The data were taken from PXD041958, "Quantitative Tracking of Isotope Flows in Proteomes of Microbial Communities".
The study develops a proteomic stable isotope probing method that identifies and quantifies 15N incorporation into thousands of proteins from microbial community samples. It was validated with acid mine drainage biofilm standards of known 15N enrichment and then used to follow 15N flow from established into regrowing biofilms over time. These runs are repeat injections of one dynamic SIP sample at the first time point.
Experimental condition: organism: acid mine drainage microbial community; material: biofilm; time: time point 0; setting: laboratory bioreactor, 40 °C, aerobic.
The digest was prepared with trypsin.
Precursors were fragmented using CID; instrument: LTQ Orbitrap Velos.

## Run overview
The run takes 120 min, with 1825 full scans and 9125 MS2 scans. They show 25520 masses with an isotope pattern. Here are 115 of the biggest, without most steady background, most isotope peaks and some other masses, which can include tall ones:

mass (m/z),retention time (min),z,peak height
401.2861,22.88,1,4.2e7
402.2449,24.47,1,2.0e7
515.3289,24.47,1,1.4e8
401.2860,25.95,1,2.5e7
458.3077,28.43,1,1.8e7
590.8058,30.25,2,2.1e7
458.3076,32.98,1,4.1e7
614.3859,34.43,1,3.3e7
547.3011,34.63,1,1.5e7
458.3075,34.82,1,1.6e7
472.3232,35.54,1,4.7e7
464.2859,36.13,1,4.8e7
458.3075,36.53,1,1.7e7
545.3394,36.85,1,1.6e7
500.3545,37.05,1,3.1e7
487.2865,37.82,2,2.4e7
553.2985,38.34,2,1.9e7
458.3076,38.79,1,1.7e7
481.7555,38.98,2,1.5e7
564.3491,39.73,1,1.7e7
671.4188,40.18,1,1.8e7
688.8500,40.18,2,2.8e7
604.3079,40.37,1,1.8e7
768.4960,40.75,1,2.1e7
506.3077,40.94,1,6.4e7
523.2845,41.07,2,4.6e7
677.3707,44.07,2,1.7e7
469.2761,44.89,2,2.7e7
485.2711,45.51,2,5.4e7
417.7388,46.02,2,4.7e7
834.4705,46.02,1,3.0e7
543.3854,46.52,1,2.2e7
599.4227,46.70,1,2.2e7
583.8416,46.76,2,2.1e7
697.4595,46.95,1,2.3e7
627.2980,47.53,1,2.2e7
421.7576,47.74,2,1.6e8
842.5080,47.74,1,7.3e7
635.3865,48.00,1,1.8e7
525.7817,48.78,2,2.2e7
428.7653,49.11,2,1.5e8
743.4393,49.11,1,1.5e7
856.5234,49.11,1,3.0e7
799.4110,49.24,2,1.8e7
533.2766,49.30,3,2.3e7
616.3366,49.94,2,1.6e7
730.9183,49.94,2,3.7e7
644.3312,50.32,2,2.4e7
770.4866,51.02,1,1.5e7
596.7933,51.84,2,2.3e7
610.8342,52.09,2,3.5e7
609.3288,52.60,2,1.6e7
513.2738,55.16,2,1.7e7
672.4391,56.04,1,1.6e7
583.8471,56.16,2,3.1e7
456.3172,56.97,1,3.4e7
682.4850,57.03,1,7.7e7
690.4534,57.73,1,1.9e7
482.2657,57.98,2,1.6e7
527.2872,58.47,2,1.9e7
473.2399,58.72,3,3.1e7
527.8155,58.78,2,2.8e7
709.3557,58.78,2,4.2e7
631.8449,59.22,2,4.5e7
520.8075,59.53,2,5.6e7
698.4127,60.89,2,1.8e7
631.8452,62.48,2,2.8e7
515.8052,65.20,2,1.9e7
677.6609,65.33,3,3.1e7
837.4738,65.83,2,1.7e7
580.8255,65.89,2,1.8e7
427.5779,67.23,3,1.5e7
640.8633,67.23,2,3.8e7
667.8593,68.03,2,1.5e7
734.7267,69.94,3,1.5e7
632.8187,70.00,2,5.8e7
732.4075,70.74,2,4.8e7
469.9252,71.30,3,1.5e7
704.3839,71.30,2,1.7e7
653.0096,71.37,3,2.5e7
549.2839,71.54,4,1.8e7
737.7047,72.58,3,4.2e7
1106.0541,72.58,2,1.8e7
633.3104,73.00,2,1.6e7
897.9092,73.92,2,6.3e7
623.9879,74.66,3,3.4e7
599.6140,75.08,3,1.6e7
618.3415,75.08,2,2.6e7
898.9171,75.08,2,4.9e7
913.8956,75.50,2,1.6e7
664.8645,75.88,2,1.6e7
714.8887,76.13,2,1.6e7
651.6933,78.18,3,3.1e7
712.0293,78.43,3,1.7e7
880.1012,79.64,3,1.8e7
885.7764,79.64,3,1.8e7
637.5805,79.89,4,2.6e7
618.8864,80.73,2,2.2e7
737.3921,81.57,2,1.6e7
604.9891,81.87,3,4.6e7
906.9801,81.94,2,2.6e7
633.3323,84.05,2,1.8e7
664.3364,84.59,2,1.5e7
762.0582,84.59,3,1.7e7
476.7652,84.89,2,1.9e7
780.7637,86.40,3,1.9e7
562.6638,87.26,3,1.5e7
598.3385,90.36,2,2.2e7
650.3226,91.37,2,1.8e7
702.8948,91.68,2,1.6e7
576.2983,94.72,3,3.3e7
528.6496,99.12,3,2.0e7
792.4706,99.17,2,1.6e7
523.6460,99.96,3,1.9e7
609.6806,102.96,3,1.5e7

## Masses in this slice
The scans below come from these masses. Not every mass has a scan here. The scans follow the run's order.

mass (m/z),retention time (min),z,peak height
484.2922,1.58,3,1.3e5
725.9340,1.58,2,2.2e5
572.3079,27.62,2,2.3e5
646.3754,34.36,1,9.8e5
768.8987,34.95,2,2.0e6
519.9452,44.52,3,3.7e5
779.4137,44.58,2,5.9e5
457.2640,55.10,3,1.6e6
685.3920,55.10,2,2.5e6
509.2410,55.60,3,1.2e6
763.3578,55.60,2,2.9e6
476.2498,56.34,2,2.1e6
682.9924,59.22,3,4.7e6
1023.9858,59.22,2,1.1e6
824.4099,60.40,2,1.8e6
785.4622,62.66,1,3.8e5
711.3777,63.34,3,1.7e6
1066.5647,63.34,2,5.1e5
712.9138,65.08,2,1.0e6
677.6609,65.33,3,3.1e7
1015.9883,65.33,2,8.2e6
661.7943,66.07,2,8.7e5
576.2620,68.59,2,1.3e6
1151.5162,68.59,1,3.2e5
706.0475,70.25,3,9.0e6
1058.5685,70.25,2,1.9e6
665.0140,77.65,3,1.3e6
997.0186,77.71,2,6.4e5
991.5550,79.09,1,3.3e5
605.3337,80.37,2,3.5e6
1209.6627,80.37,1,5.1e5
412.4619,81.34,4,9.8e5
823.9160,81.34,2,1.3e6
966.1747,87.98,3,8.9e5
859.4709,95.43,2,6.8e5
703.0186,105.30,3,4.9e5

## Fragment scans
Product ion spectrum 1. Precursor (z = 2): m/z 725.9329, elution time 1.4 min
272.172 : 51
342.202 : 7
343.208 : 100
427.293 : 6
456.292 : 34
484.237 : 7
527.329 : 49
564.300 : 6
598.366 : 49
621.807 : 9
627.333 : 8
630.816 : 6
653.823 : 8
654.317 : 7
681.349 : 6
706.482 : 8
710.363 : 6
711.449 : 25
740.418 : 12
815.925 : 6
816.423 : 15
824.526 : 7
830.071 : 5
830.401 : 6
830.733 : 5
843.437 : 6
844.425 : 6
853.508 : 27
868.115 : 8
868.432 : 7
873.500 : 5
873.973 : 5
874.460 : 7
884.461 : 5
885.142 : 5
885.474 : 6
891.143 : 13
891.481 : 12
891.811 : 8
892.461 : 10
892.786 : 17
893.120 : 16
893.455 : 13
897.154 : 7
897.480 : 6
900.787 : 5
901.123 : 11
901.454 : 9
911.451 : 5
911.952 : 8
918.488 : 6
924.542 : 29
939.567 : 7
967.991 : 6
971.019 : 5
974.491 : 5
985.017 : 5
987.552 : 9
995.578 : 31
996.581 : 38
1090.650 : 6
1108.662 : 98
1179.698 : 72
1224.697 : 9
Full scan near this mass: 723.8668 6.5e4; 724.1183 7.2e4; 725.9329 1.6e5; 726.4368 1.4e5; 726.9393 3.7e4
Best candidate: ILDLGDLLAALAPR
Confidence: confident, 99%
Ions assigned: 272.17 y(2); 342.20 b(3); 343.21 y(3); 456.29 y(4); 527.33 y(5); 598.37 y(6); 627.33 b(6); 711.45 y(7); 740.42 b(7); 824.53 y(8); 853.51 b(8); 924.54 b(9); 939.57 y(9); 995.58 b(10); 996.58 y(10); 1090.65 b(11)-H2O; 1108.66 b(11); 1179.70 b(12); 1224.70 y(12)

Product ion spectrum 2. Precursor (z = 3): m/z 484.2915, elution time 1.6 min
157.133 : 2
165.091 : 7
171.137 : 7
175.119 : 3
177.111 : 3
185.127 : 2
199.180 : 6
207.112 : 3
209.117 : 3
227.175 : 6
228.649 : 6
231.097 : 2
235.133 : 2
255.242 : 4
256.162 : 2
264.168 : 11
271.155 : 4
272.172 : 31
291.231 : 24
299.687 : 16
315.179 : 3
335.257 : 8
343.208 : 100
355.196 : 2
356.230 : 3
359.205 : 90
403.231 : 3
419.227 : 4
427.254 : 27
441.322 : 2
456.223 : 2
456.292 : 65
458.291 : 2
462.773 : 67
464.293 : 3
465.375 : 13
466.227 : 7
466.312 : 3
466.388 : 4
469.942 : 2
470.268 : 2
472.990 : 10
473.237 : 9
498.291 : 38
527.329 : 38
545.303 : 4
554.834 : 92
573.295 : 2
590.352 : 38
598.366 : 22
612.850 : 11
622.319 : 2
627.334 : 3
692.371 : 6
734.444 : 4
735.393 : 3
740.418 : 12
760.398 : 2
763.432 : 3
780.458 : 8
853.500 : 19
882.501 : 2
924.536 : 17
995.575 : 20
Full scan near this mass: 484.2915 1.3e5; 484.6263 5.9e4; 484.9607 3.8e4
Same neutral mass as scan 1, at another charge and at about the same time. The peaks in common include scan 1's b(8), b(9), b(10), y(2), y(3), y(4), y(5) and y(6).
Best candidate: ILDLGDLLAALAPR
Confidence: confident, 99%
Ions assigned: 157.13 internal LA-CO; 175.12 y(1); 185.13 internal LA; 199.18 a(2); 227.18 b(2); 228.65 y(4)++; 264.17 y(5)++; 272.17 y(2); 299.69 y(6)++; 343.21 y(3); 356.23 y(7)++; 456.29 y(4); 527.33 y(5); 598.37 y(6); 612.85 y(12)++; 627.33 b(6); 740.42 b(7); 853.50 b(8); 924.54 b(9); 995.58 b(10)

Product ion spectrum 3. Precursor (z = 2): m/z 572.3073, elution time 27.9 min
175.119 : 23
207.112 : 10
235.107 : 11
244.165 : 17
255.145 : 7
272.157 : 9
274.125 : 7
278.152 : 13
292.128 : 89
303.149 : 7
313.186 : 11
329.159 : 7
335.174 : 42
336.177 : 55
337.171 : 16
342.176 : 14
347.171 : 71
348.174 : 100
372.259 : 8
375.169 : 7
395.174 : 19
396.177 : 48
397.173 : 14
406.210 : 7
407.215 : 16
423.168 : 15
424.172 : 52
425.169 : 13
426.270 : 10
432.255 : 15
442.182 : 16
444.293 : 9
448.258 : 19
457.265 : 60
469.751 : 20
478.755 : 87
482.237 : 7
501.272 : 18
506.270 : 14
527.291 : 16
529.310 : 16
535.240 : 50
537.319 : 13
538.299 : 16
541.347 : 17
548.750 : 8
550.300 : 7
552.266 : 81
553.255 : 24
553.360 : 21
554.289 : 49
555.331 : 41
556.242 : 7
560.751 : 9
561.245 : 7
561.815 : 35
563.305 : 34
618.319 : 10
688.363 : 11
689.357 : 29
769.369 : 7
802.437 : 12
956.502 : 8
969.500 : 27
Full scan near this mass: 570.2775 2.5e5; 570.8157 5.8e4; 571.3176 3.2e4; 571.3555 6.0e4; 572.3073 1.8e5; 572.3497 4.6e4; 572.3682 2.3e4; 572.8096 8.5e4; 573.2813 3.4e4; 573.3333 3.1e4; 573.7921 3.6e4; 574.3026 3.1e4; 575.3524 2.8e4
Best candidate: AAAQIAADREK
Confidence: possible, 60%
Next best: none of these (possible, 40%)
Ions assigned: 336.18 y(6)-H2O++; 342.18 b(4); 432.26 y(3); 501.27 y(9)++; 563.31 p-H2O++; 618.32 y(5); 689.36 y(6); 802.44 y(7)

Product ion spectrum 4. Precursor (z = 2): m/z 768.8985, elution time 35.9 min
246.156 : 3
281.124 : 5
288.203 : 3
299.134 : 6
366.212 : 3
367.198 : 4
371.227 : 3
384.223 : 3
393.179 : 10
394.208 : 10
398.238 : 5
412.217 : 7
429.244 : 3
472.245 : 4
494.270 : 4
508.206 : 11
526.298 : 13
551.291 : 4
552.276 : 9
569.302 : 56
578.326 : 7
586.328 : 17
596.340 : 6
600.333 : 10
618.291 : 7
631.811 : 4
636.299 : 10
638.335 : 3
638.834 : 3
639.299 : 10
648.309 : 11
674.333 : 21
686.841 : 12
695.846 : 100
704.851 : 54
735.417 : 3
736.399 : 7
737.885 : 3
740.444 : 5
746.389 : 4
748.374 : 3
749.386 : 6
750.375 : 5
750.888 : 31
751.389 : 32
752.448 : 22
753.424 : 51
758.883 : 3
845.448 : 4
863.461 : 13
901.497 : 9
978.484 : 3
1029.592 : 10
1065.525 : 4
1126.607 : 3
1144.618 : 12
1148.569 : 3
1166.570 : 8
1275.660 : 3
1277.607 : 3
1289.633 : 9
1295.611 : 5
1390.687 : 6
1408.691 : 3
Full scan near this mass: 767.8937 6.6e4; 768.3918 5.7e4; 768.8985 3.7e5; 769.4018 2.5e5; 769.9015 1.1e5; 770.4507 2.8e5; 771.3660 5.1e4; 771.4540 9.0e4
Best candidate: not identified

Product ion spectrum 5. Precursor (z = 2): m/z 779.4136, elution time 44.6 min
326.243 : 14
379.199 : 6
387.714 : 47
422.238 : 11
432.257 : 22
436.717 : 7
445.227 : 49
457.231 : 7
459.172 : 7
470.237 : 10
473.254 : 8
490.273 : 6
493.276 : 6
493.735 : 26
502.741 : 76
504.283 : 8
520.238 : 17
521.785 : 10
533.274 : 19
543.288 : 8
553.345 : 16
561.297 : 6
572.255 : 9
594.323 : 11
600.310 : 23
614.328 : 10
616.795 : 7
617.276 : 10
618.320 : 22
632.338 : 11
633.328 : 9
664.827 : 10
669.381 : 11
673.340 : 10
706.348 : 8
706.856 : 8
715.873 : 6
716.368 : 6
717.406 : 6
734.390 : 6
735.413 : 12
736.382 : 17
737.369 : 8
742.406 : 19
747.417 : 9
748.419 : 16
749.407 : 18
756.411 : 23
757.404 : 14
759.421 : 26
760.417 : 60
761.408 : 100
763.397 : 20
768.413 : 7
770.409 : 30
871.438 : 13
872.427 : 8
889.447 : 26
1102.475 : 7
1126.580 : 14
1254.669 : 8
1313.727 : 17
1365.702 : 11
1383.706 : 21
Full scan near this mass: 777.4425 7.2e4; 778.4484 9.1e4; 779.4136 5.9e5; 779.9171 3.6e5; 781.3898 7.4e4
Best candidate: IVIIDDDGREKER
Confidence: confident, 99%
Ions assigned: 326.24 b(3); 379.20 y(6)-NH3++; 387.71 y(6)++; 432.26 y(3); 436.72 y(7)-NH3++; 445.23 y(7)++; 457.23 internal IIDD; 459.17 internal IDDD; 493.74 y(8)-H2O++; 502.74 y(8)++; 543.29 y(4)-H2O; 561.30 y(4); 616.80 y(10)++; 664.83 y(11)-NH3++; 669.38 b(6); 673.34 y(11)++; 717.41 y(5); 756.41 y(6)-H2O; 770.41 p-H2O++; 871.44 y(7)-H2O; 872.43 y(7)-NH3; 889.45 y(7); 1102.48 y(9)-NH3; 1126.58 b(10); 1254.67 b(11); 1365.70 b(12)-H2O; 1383.71 b(12)

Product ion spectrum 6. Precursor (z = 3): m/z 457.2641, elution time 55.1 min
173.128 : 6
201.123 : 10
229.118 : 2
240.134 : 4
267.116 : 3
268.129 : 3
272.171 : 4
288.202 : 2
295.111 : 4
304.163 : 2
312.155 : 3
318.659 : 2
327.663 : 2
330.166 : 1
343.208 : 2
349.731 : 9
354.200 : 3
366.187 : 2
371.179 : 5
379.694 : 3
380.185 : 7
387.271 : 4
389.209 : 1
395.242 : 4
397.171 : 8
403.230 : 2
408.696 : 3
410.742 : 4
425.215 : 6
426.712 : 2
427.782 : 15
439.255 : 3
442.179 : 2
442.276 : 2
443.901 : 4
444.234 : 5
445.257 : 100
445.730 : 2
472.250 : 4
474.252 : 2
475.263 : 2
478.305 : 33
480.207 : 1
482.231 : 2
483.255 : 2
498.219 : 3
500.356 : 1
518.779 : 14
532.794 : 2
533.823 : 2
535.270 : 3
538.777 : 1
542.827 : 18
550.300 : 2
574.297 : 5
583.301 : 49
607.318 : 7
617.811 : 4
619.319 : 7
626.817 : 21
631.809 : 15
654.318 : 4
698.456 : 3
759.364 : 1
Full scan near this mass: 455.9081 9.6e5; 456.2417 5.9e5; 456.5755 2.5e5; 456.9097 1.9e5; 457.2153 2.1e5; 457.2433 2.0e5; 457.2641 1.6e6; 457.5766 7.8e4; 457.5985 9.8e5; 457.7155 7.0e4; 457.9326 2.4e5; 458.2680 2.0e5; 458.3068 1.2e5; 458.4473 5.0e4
Best candidate: EGVETRPTLVLR
Confidence: confident, 99%
Ions assigned: 268.13 b(3)-H2O; 288.20 y(2); 312.16 internal VET-H2O; 327.66 b(6)-H2O++; 330.17 internal VET; 349.73 y(6)++; 387.27 y(3); 395.24 y(10)+++; 397.17 b(4)-H2O; 426.71 b(8)-H2O++; 427.78 y(7)++; 478.31 y(8)++; 483.26 b(9)-H2O++; 498.22 b(5)-H2O; 500.36 y(4); 532.79 b(10)-H2O++; 533.82 y(9)-H2O++; 542.83 y(9)++; 654.32 b(6)-H2O; 698.46 y(6)

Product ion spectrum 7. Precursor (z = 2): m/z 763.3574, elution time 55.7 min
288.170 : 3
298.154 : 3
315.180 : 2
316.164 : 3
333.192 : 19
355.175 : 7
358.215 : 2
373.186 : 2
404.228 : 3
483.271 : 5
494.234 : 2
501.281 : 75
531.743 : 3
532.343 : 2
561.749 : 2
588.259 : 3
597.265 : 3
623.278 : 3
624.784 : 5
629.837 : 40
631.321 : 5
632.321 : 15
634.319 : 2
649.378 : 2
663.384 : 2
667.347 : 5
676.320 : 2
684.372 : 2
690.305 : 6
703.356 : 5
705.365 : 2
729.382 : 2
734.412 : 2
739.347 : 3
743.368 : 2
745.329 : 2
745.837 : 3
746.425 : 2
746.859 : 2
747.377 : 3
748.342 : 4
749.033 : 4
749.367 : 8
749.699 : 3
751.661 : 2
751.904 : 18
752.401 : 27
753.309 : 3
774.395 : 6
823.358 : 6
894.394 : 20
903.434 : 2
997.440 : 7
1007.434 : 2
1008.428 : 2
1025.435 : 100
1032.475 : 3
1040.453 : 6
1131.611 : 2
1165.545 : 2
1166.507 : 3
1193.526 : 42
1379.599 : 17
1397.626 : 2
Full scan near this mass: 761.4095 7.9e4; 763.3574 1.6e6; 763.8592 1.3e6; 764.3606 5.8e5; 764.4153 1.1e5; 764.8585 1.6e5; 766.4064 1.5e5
Best candidate: SSYREEAAMPAWK
Confidence: confident, 99%
Ions assigned: 315.18 y(2)-H2O; 316.16 y(2)-NH3; 333.19 y(2); 355.18 internal PAW; 404.23 y(3); 483.27 y(4)-H2O; 494.23 b(4); 501.28 y(4); 561.75 b(10)++; 588.26 b(11)-H2O++; 597.27 b(11)++; 623.28 b(5); 632.32 y(5); 676.32 y(11)++; 690.31 b(12)++; 703.36 y(6); 774.40 y(7); 823.36 b(7); 894.39 b(8); 903.43 y(8); 997.44 a(9); 1007.43 b(9)-H2O; 1025.44 b(9); 1032.48 y(9); 1193.53 b(11); 1379.60 b(12)

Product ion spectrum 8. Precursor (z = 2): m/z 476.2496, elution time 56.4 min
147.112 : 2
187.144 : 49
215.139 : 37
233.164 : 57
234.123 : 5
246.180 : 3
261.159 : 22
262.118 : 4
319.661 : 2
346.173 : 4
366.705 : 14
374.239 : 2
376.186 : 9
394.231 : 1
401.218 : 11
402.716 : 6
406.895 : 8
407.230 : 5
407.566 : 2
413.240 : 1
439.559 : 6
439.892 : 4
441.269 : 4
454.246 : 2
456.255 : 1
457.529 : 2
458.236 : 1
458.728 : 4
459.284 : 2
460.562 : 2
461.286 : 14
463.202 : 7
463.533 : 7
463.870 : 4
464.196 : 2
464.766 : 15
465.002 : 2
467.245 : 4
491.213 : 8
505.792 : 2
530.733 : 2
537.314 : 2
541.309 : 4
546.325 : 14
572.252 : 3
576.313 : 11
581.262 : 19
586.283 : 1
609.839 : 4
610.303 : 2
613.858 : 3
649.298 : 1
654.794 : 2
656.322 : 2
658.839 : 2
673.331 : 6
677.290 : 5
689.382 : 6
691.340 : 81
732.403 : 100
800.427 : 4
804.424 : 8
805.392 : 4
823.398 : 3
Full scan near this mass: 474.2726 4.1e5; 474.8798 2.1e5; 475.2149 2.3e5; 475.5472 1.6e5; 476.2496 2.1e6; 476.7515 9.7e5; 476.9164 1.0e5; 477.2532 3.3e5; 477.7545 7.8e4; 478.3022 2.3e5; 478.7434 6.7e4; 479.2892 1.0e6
Best candidate: FLDDWKK
Confidence: confident, 99%
Ions assigned: 147.11 y(1); 233.16 a(2); 261.16 b(2); 346.17 y(5)++; 376.19 b(3); 402.72 y(6)++; 461.29 y(3); 467.25 p-H2O++; 491.21 b(4); 576.31 y(4); 649.30 a(5); 673.33 y(5)-H2O; 677.29 b(5); 691.34 y(5); 804.42 y(6); 805.39 b(6)

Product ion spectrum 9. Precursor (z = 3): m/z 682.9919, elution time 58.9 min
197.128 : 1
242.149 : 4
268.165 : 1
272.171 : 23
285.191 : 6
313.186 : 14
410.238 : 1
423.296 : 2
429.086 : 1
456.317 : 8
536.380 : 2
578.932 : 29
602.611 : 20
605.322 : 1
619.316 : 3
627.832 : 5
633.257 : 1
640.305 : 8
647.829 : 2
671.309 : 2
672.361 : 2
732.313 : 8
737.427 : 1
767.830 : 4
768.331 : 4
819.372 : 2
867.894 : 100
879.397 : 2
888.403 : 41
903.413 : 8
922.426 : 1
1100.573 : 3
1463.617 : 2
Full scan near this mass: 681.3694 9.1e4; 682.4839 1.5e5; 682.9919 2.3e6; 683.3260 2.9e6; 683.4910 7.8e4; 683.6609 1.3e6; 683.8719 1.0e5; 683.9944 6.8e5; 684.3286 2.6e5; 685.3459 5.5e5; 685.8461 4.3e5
Best candidate: GALAPGM(+15.99)DDGIGGAASFRDPR
Confidence: possible, 60%
Next best: none of these (possible, 40%)
Ions assigned: 242.15 b(3); 272.17 y(2); 285.19 a(4); 313.19 b(4); 410.24 b(5); 602.61 y(18)+++; 640.31 y(19)+++; 672.36 y(5)-H2O; 819.37 y(16)++; 867.89 y(17)++; 879.40 b(19)-H2O++; 888.40 b(19)++; 903.41 y(18)++

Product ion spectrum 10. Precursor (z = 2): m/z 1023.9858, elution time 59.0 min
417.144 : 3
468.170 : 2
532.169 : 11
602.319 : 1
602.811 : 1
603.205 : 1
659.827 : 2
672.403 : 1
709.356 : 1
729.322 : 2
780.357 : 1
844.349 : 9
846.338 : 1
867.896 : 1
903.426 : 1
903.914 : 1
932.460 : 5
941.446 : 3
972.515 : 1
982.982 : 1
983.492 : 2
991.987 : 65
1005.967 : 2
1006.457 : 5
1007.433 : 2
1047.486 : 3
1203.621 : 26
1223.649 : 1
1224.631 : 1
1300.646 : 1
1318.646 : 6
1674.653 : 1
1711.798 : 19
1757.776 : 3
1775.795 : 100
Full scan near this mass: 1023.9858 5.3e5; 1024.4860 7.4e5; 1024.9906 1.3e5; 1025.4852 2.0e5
Best candidate: GALAPGM(+15.99)DDGIGGAASFRDPR
Confidence: likely, 75%
Next best: GALAP(+15.99)GMDDGIGGAASFRDPR (unlikely, 15%)
Localization is not certain.
Ions assigned under the best match: 417.14 internal PGM(+15.99)D; 532.17 internal PGM(+15.99)DD; 602.32 y(12)++; 659.83 y(13)++; 729.32 b(8); 844.35 b(9); 867.90 y(17)++; 991.99 p-CH4SO++; 1203.62 y(12); 1300.65 y(13)-H2O; 1318.65 y(13); 1711.80 b(19)-CH4SO; 1757.78 b(19)-H2O; 1775.80 b(19)

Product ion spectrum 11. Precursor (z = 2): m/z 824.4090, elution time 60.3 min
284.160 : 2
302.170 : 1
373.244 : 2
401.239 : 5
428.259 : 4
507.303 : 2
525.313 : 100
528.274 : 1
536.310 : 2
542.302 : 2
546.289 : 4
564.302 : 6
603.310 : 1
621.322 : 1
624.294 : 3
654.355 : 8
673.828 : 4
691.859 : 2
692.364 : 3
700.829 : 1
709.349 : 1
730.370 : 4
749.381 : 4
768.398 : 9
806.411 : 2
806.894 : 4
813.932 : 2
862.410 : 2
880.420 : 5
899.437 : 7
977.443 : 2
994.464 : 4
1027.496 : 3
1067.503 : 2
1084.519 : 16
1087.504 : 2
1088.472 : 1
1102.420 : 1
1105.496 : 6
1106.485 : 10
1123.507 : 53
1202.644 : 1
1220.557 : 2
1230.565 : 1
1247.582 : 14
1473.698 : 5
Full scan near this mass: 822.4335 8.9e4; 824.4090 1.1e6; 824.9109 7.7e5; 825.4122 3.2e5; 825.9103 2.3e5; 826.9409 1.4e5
Best candidate: TSLVYGQMNEPPGVR
Confidence: confident, 99%
Ions assigned: 284.16 b(3)-H2O; 302.17 b(3); 373.24 a(4); 401.24 b(4); 428.26 y(4); 525.31 y(5); 536.31 a(5); 546.29 b(5)-H2O; 564.30 b(5); 603.31 b(6)-H2O; 621.32 b(6); 624.29 y(11)++; 654.36 y(6); 673.83 y(12)++; 730.37 y(13)++; 749.38 b(7); 768.40 y(7); 862.41 b(8)-H2O; 880.42 b(8); 899.44 y(8); 977.44 b(9)-NH3; 994.46 b(9); 1027.50 y(9); 1084.52 y(10); 1105.50 b(10)-H2O; 1106.49 b(10)-NH3; 1123.51 b(10); 1220.56 b(11); 1230.57 y(11)-NH3; 1247.58 y(11); 1473.70 b(14)

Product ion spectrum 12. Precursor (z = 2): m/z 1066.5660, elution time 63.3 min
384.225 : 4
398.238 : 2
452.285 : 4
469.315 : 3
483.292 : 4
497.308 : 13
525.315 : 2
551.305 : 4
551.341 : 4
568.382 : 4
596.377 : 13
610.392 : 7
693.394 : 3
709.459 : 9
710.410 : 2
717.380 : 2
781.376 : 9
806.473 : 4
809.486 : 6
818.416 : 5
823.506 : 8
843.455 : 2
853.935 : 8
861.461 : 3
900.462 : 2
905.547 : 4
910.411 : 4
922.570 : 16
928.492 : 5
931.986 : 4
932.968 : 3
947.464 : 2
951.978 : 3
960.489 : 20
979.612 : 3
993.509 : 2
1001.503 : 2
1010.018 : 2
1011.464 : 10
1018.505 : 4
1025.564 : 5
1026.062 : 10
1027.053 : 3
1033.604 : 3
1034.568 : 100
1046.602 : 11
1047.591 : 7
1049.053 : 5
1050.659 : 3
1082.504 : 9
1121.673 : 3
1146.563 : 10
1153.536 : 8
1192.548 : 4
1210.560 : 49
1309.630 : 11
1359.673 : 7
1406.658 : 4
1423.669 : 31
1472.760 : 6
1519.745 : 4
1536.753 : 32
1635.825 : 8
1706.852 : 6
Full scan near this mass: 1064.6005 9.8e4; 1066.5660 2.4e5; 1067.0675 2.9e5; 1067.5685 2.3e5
Best candidate: IVGGVAVINVGAATETEM(+15.99)KEK
Confidence: confident, 99%
Ions assigned: 384.23 internal INVG; 398.24 internal AVIN; 469.32 a(6); 497.31 b(6); 568.38 a(7); 596.38 b(7); 709.46 b(8); 717.38 y(6)-CH4SO; 781.38 y(6); 806.47 b(9)-NH3; 818.42 y(15)++; 823.51 b(9); 853.94 y(16)++; 905.55 b(10)-NH3; 910.41 y(7); 922.57 b(10); 928.49 y(19)-CH4SO++; 931.99 y(18)++; 947.46 y(8)-CH4SO; 951.98 y(19)-NH3++; 960.49 y(19)++; 993.51 b(20)++; 1001.50 y(20)-NH3++; 1010.02 y(20)++; 1011.46 y(8); 1018.51 y(9)-CH4SO; 1033.60 b(12)-NH3; 1034.57 p-CH4SO++; 1082.50 y(9); 1121.67 b(13); 1146.56 y(11)-CH4SO; 1153.54 y(10); 1192.55 y(11)-H2O; 1210.56 y(11); 1309.63 y(12); 1359.67 y(13)-CH4SO; 1406.66 y(13)-NH3; 1423.67 y(13); 1472.76 y(14)-CH4SO; 1536.75 y(14); 1635.83 y(15); 1706.85 y(16)

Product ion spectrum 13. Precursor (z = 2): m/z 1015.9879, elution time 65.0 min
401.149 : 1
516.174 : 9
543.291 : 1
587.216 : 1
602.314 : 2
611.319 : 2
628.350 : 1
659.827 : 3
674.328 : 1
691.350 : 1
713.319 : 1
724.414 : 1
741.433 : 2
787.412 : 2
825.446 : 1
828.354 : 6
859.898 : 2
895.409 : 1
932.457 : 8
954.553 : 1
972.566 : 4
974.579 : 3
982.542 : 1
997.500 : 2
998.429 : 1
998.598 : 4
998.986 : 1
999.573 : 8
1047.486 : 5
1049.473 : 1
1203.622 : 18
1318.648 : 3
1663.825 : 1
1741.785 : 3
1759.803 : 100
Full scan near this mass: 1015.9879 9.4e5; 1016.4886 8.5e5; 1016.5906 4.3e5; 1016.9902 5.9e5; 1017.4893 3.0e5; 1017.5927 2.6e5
Best candidate: GALAPGMDDGIGGAASFRDPR
Confidence: probable, 90%
Ions assigned: 401.15 internal PGMD; 516.17 internal PGMDD; 602.31 y(12)++; 659.83 y(13)++; 828.35 b(9); 859.90 y(17)++; 895.41 y(18)++; 1203.62 y(12); 1318.65 y(13); 1741.79 b(19)-H2O; 1759.80 b(19)

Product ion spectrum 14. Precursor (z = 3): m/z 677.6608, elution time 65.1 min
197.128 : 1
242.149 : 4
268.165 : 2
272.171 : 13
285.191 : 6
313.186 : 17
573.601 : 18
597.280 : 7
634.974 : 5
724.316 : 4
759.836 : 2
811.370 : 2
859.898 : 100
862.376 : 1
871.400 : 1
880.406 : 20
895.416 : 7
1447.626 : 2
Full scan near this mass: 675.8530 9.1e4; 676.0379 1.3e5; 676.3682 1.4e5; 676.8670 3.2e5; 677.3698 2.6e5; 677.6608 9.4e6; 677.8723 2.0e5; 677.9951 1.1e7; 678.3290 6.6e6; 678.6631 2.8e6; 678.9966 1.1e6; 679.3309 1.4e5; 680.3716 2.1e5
Best candidate: GALAPGMDDGIGGAASFRDPR
Confidence: possible, 60%
Next best: none of these (possible, 40%)
Ions assigned: 242.15 b(3); 272.17 y(2); 285.19 a(4); 313.19 b(4); 597.28 y(18)+++; 634.97 y(19)+++; 811.37 y(16)++; 859.90 y(17)++; 871.40 b(19)-H2O++; 880.41 b(19)++; 895.42 y(18)++

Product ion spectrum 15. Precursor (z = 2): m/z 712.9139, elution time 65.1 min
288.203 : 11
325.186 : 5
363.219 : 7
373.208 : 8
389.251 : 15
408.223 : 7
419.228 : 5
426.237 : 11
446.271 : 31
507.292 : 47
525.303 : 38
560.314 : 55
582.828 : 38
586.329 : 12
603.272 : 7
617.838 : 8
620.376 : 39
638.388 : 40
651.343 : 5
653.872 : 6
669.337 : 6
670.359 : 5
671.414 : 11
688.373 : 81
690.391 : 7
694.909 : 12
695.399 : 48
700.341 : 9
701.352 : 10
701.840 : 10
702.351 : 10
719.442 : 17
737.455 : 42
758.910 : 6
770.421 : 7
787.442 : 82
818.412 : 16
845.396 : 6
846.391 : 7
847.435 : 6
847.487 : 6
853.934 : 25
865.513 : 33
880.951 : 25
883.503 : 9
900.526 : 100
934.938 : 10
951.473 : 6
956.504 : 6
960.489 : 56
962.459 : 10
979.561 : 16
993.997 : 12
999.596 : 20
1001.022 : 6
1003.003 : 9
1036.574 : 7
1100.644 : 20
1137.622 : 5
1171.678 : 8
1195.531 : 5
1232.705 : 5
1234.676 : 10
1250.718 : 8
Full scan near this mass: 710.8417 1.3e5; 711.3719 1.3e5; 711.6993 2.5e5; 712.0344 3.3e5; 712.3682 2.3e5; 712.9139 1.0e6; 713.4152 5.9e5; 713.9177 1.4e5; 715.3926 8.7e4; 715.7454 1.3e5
Best candidate: GPVATVLVQNGTLR
Confidence: confident, 99%
Ions assigned: 288.20 y(2); 325.19 b(4); 389.25 y(3); 408.22 b(5)-H2O; 426.24 b(5); 446.27 y(4); 507.29 b(6)-H2O; 525.30 b(6); 560.31 y(5); 620.38 b(7)-H2O; 638.39 b(7); 670.36 y(6)-H2O; 688.37 y(6); 719.44 b(8)-H2O; 737.46 b(8); 770.42 y(7)-NH3; 787.44 y(7); 865.51 b(9); 883.50 y(8)-NH3; 900.53 y(8); 979.56 b(10); 999.60 y(9); 1036.57 b(11); 1100.64 y(10); 1137.62 b(12); 1171.68 y(11); 1232.71 b(13)-H2O; 1250.72 b(13)

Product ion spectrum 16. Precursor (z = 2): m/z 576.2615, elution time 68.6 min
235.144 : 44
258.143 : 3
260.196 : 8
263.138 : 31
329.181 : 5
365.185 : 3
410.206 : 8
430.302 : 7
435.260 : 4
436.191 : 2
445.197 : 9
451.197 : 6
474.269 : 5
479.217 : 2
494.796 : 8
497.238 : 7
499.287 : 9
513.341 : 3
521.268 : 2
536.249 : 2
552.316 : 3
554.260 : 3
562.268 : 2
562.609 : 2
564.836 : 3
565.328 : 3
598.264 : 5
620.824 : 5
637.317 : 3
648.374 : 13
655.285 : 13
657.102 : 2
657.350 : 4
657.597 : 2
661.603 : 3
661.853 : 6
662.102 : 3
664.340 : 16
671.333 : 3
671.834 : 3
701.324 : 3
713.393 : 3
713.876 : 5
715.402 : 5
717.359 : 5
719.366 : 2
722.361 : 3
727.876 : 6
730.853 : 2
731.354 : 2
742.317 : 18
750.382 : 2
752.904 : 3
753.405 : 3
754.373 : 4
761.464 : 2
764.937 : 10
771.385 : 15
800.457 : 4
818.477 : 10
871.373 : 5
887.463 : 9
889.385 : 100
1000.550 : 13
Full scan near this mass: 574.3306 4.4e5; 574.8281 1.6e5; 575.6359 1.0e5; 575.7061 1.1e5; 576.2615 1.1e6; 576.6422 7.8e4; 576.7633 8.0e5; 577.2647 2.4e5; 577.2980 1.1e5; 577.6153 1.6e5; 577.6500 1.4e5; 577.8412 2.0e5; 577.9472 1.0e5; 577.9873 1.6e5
Best candidate: YVFSGFGCSGK
Confidence: confident, 99%
Ions assigned: 235.14 a(2); 263.14 b(2); 410.21 b(3); 436.19 y(9)-H2O++; 445.20 y(9)++; 451.20 y(5); 497.24 b(4); 536.25 b(5)-H2O; 554.26 b(5); 598.26 y(6); 655.29 y(7); 701.32 b(6); 742.32 y(8); 871.37 y(9)-H2O; 889.39 y(9)

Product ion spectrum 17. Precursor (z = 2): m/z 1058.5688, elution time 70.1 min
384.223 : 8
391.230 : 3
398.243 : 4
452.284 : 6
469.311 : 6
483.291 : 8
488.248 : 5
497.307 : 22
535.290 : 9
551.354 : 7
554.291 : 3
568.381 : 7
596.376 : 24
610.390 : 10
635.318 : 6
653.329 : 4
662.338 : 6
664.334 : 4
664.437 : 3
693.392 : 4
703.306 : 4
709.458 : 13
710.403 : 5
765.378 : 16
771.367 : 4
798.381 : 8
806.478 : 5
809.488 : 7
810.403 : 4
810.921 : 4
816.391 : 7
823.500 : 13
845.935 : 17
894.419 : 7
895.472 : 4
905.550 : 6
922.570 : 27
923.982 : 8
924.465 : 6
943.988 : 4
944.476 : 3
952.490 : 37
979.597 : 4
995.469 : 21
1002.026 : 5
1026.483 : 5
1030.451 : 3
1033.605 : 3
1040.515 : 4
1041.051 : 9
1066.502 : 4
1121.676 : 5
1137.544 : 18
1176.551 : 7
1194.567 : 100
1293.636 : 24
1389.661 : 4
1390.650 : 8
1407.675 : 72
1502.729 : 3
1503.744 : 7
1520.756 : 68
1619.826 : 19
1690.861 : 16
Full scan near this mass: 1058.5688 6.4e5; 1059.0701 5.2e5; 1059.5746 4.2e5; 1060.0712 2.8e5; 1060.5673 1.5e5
Against scan 12, this peptide measures about 15.99 Da lighter. Recurring here: that scan's b(6), b(7), b(8), b(9), b(10) and b(13). Moved by the same mass: that scan's y(6) to 765.38, y(7) to 894.42, y(8) to 995.47, y(9) to 1066.50, y(10) to 1137.54.
Best candidate: IVGGVAVINVGAATETEMKEK
Confidence: confident, 99%
Ions assigned: 384.22 internal INVG; 469.31 a(6); 497.31 b(6); 535.29 y(4); 568.38 a(7); 596.38 b(7); 664.33 y(5); 709.46 b(8); 765.38 y(6); 806.48 b(9)-NH3; 823.50 b(9); 845.94 y(16)++; 894.42 y(7); 895.47 y(17)++; 905.55 b(10)-NH3; 922.57 b(10); 923.98 y(18)++; 943.99 y(19)-NH3++; 952.49 y(19)++; 979.60 b(11); 995.47 y(8); 1002.03 y(20)++; 1033.61 b(12)-NH3; 1066.50 y(9); 1121.68 b(13); 1137.54 y(10); 1176.55 y(11)-H2O; 1194.57 y(11); 1293.64 y(12); 1389.66 y(13)-H2O; 1390.65 y(13)-NH3; 1407.68 y(13); 1503.74 y(14)-NH3; 1520.76 y(14); 1619.83 y(15); 1690.86 y(16)

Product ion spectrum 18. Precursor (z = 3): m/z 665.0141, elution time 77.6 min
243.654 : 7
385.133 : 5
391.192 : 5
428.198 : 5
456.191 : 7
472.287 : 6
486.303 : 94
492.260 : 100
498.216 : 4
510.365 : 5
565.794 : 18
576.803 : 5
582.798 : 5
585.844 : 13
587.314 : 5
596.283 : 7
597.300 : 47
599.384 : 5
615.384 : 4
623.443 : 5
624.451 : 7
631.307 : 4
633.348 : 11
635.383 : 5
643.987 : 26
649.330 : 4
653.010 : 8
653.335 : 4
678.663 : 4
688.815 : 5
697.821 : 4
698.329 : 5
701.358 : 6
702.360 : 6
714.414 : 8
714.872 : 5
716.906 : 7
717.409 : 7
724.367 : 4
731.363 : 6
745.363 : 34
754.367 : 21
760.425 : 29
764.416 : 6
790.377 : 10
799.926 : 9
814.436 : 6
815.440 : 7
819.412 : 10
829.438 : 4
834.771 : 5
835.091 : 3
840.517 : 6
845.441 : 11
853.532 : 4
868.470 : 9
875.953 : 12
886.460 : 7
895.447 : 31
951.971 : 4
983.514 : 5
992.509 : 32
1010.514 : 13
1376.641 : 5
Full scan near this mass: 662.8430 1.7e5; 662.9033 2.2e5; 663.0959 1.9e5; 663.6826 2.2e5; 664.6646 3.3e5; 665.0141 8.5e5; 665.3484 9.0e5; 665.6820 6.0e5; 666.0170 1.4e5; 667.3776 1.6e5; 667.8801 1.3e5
Best candidate: ELLSKYEFPGDDIPITR
Confidence: confident, 99%
Ions assigned: 243.65 y(4)++; 385.13 internal PGDD; 486.30 y(4); 492.26 y(9)++; 498.22 internal PGDDI; 565.79 y(10)++; 582.80 b(10)++; 599.38 y(5); 631.31 b(11)-H2O++; 688.82 b(12)-H2O++; 697.82 b(12)++; 698.33 b(12)++ 13C; 714.41 y(6); 745.36 b(13)-H2O++; 754.37 b(13)++; 819.41 y(14)++; 829.44 y(7); 845.44 b(7)-H2O; 875.95 y(15)++; 886.46 y(8); 983.51 y(9); 992.51 b(8)-H2O; 1010.51 b(8); 1376.64 b(12)-H2O

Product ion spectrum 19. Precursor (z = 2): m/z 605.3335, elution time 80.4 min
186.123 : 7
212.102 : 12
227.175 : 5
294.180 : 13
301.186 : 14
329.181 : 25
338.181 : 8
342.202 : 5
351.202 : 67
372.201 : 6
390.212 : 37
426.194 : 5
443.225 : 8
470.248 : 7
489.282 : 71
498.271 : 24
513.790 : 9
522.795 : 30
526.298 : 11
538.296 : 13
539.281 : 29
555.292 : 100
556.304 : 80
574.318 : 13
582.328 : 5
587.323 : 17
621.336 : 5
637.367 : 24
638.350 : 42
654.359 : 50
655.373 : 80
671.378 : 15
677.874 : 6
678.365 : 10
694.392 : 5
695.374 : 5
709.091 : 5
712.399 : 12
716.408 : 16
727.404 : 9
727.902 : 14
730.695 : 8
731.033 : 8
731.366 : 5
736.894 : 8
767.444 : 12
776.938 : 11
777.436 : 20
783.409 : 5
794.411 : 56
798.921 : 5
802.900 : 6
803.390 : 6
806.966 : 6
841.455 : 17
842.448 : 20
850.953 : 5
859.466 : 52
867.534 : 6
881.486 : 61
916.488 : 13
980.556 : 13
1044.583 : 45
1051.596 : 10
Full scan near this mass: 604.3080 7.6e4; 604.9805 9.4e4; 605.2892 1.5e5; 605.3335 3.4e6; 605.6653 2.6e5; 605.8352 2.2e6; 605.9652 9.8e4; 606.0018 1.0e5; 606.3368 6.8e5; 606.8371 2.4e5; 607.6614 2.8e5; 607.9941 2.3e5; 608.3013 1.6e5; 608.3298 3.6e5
Best candidate: GTAVNIVGFGKF
Confidence: confident, 99%
Ions assigned: 186.12 internal GK; 212.10 b(3)-H2O; 294.18 y(2); 301.19 a(4); 329.18 b(4); 351.20 y(3); 390.21 internal GFGK; 426.19 b(5)-NH3; 443.23 b(5); 498.27 y(4); 513.79 b(11)-H2O++; 522.80 b(11)++; 526.30 y(10)++; 538.30 b(6)-H2O; 539.28 b(6)-NH3; 555.29 y(5); 556.30 b(6); 637.37 b(7)-H2O; 638.35 b(7)-NH3; 654.36 y(6); 655.37 b(7); 694.39 b(8)-H2O; 695.37 b(8)-NH3; 712.40 b(8); 767.44 y(7); 841.46 b(9)-H2O; 859.47 b(9); 881.49 y(8); 916.49 b(10); 980.56 y(9); 1044.58 b(11); 1051.60 y(10)

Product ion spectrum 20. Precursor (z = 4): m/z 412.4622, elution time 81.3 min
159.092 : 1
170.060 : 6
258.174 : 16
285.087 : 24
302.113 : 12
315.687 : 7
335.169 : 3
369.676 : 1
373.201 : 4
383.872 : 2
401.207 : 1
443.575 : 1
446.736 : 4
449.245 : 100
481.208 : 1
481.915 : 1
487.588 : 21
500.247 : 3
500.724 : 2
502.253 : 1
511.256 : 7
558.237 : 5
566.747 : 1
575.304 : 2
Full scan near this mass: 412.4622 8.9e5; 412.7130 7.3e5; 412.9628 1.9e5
Best candidate: WDPVKEFDDLARR
Confidence: confident, 99%
Ions assigned: 159.09 imm. W; 258.17 y(4)++; 302.11 b(2); 315.69 y(5)++; 369.68 b(6)-NH3++; 373.20 y(6)++; 383.87 y(9)+++; 446.74 y(7)++; 449.25 y(11)+++; 487.59 y(12)+++; 500.72 b(8)-NH3++; 502.25 y(8)-H2O++; 511.26 y(8)++; 558.24 b(9)-NH3++; 566.75 b(9)++; 575.30 y(9)++

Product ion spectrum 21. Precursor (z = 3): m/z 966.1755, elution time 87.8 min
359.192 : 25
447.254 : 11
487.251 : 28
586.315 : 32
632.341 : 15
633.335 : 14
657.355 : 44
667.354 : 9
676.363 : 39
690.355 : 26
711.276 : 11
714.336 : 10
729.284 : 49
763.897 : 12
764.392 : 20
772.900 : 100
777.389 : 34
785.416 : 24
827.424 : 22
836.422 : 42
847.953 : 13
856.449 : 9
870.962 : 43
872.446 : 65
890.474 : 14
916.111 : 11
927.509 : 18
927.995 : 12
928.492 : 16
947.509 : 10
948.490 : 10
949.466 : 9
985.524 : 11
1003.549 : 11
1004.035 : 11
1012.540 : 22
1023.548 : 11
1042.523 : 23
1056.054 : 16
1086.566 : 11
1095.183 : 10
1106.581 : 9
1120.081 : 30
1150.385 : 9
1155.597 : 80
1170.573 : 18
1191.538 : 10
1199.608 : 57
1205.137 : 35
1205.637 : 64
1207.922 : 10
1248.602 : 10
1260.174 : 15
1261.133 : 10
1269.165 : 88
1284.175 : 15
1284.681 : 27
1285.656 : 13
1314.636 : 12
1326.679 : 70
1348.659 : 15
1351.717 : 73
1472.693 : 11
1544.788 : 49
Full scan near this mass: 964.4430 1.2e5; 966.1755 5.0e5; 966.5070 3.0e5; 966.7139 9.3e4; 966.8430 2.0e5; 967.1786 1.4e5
Best candidate: AGVTPGKGGSTELPVPVFDTLSQAVQDPK selected as M+1
Confidence: confident, 99%
Ions assigned: 359.19 y(3); 487.25 y(4); 586.32 y(5); 657.36 y(6); 667.35 b(15)-H2O++; 676.36 b(15)++; 763.90 y(14)-H2O++; 764.39 y(14)-NH3++; 772.90 y(14)++; 785.42 y(7); 847.95 b(18)++; 870.96 y(16)++; 872.45 y(8); 927.51 y(17)++; 985.52 y(9); 1012.54 b(21)++; 1042.52 b(12); 1056.05 b(22)++; 1120.08 b(23)++; 1155.60 b(13); 1205.14 b(25)++; 1205.64 b(25)++ 13C; 1269.17 b(26)++; 1284.18 y(25)++; 1284.68 y(25)++ 13C; 1326.68 b(27)++; 1348.66 y(12); 1351.72 b(15); 1544.79 y(14)

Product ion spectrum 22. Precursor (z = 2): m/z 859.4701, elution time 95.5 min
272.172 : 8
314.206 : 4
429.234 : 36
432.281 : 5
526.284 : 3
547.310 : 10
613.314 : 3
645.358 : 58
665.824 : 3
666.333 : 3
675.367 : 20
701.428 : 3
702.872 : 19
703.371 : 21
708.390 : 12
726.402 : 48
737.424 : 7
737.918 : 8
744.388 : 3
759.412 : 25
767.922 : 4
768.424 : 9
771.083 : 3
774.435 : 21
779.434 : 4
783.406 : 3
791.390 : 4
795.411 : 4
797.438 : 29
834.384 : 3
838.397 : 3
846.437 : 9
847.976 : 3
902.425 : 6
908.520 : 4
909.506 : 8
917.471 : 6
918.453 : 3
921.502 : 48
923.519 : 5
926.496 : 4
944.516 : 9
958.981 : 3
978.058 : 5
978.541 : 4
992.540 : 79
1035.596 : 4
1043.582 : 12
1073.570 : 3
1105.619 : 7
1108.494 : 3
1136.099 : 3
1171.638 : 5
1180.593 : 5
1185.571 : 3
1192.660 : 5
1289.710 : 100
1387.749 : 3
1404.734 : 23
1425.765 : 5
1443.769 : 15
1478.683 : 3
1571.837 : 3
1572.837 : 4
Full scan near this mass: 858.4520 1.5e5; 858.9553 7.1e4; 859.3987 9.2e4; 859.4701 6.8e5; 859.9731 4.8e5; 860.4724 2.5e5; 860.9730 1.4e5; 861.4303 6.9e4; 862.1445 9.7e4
Best candidate: SLLDPSIAFVQDTIAK
Confidence: confident, 99%
Ions assigned: 314.21 b(3); 429.23 b(4); 432.28 y(4); 526.28 b(5); 547.31 y(5); 613.31 b(6); 645.36 y(12)++; 675.37 y(6); 702.87 y(13)++; 703.37 y(13)++ 13C; 708.39 b(7)-H2O; 726.40 b(7); 759.41 y(14)++; 774.44 y(7); 779.43 b(8)-H2O; 797.44 b(8); 921.50 y(8); 926.50 b(9)-H2O; 944.52 b(9); 992.54 y(9); 1043.58 b(10); 1105.62 y(10); 1171.64 b(11); 1192.66 y(11); 1289.71 y(12); 1404.73 y(13); 1571.84 b(15); 1572.84 b(15) 13C

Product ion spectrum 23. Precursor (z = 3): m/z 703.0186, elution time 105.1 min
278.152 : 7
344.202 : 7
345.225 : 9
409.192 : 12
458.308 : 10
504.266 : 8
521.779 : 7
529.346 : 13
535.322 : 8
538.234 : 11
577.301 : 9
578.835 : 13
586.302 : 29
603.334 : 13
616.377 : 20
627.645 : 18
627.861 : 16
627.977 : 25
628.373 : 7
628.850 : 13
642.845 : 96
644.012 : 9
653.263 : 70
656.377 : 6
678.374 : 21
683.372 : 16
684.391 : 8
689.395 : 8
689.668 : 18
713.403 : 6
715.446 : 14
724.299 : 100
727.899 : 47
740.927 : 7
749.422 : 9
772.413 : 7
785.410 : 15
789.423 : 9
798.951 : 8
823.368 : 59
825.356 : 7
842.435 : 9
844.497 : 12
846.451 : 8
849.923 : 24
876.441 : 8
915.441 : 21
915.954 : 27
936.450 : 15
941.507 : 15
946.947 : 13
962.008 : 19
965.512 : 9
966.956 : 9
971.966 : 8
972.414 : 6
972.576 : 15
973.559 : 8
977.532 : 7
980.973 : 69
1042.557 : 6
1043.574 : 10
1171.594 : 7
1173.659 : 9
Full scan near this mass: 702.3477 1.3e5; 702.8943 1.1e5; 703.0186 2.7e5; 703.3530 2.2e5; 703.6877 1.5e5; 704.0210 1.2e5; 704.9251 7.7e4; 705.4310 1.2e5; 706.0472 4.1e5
Best candidate: VIDKWAQ(+0.98)VTELVADEMMK
Confidence: confident, 98%
Ions assigned: 278.15 y(2); 409.19 y(3); 521.78 b(9)++; 538.23 y(4); 577.30 b(10)-H2O++; 586.30 b(10)++; 642.85 b(11)++; 653.26 y(5); 683.37 b(12)-H2O++; 713.40 b(6); 724.30 y(6); 727.90 b(13)++; 785.41 b(14)++; 823.37 y(7); 842.44 b(7); 849.92 b(15)++; 915.44 b(16)++; 936.45 y(8); 941.51 b(8); 971.97 b(17)-H2O++; 980.97 b(17)++; 1042.56 b(9); 1171.59 b(10)

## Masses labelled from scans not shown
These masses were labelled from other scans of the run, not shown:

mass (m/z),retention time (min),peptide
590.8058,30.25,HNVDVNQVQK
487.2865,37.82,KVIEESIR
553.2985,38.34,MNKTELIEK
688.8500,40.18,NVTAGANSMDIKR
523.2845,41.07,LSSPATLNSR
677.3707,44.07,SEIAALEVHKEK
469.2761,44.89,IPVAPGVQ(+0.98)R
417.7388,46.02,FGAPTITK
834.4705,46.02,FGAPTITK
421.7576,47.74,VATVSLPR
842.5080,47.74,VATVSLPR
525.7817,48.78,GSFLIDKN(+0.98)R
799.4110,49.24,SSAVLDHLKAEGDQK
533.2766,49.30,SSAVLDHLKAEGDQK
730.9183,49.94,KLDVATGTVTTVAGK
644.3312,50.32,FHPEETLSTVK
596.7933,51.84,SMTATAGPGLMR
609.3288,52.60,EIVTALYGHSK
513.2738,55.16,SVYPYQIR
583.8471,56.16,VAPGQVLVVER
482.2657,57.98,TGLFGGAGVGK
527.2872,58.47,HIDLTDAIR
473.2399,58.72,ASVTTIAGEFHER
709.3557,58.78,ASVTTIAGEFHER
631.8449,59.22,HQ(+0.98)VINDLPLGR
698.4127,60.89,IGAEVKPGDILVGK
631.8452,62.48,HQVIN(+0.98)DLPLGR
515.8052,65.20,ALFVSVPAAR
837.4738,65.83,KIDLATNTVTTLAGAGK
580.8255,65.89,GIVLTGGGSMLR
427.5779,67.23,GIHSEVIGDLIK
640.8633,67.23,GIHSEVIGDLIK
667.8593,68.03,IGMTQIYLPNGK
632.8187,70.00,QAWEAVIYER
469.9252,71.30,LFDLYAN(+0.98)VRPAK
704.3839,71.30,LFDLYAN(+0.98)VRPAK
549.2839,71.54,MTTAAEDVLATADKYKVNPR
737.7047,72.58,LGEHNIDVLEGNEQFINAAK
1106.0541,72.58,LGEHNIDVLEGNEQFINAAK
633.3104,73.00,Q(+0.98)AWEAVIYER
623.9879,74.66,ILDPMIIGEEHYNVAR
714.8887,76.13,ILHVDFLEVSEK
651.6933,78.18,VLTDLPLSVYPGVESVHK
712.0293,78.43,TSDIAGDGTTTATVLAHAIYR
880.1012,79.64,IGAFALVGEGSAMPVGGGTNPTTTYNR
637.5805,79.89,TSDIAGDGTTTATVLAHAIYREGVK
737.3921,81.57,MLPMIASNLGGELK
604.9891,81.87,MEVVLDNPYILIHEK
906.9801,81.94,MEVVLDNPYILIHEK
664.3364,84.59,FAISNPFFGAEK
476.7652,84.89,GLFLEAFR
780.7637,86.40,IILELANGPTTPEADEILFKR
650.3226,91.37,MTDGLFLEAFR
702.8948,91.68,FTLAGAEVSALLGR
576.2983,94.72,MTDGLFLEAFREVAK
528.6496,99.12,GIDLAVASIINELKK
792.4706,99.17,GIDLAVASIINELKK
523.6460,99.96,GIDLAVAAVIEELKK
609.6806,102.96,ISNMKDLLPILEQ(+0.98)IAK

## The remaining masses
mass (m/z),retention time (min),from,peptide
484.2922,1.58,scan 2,ILDLGDLLAALAPR
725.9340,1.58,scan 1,ILDLGDLLAALAPR
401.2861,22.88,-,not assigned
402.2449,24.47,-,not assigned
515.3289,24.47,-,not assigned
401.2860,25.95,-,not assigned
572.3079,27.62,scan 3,AAAQIAADREK (uncertain)
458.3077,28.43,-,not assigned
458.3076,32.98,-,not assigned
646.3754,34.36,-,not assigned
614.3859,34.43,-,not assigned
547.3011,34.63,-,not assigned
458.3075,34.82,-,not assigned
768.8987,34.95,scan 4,not assigned
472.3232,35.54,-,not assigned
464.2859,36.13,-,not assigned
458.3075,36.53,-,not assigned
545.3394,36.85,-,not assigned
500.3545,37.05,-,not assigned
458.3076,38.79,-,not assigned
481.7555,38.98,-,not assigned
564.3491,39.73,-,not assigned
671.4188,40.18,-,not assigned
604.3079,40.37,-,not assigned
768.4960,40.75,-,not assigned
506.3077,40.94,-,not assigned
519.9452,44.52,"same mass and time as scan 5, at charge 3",IVIIDDDGREKER
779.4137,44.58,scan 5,IVIIDDDGREKER
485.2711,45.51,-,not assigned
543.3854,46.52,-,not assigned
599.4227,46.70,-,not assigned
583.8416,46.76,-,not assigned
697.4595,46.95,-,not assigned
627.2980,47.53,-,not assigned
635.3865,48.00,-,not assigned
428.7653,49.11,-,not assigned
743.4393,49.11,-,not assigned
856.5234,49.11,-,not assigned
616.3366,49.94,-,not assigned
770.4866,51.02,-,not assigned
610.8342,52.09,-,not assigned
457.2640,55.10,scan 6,EGVETRPTLVLR
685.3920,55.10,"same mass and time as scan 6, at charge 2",EGVETRPTLVLR
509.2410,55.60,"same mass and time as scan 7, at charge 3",SSYREEAAMPAWK
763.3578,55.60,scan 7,SSYREEAAMPAWK
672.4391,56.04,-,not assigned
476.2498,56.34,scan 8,FLDDWKK
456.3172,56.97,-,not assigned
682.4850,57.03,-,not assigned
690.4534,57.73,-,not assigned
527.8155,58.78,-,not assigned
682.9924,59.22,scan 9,GALAPGM(+15.99)DDGIGGAASFRDPR (uncertain)
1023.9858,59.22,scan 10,GALAPGM(+15.99)DDGIGGAASFRDPR (site uncertain)
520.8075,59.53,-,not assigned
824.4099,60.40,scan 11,TSLVYGQMNEPPGVR
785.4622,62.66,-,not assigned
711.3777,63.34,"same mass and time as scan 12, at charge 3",IVGGVAVINVGAATETEM(+15.99)KEK
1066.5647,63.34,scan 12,IVGGVAVINVGAATETEM(+15.99)KEK
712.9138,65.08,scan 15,GPVATVLVQNGTLR
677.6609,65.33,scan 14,GALAPGMDDGIGGAASFRDPR (uncertain)
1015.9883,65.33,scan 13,GALAPGMDDGIGGAASFRDPR
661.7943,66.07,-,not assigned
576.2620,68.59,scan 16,YVFSGFGCSGK
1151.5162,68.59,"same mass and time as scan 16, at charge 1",YVFSGFGCSGK
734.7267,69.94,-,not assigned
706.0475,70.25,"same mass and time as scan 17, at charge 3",IVGGVAVINVGAATETEMKEK
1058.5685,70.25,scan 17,IVGGVAVINVGAATETEMKEK
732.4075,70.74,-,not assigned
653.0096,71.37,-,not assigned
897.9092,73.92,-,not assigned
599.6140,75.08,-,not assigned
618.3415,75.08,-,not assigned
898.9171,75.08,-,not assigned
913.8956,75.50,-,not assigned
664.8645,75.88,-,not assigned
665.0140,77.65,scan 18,ELLSKYEFPGDDIPITR
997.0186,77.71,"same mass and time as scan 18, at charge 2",ELLSKYEFPGDDIPITR
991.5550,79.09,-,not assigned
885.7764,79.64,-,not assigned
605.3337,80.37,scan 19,GTAVNIVGFGKF
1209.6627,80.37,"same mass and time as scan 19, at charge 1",GTAVNIVGFGKF
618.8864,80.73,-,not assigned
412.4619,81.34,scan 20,WDPVKEFDDLARR
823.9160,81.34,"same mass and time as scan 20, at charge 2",WDPVKEFDDLARR
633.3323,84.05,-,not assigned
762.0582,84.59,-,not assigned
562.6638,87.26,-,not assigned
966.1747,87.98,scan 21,AGVTPGKGGSTELPVPVFDTLSQAVQDPK selected as M+1
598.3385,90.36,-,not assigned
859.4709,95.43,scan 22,SLLDPSIAFVQDTIAK
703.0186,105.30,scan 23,VIDKWAQ(+0.98)VTELVADEMMK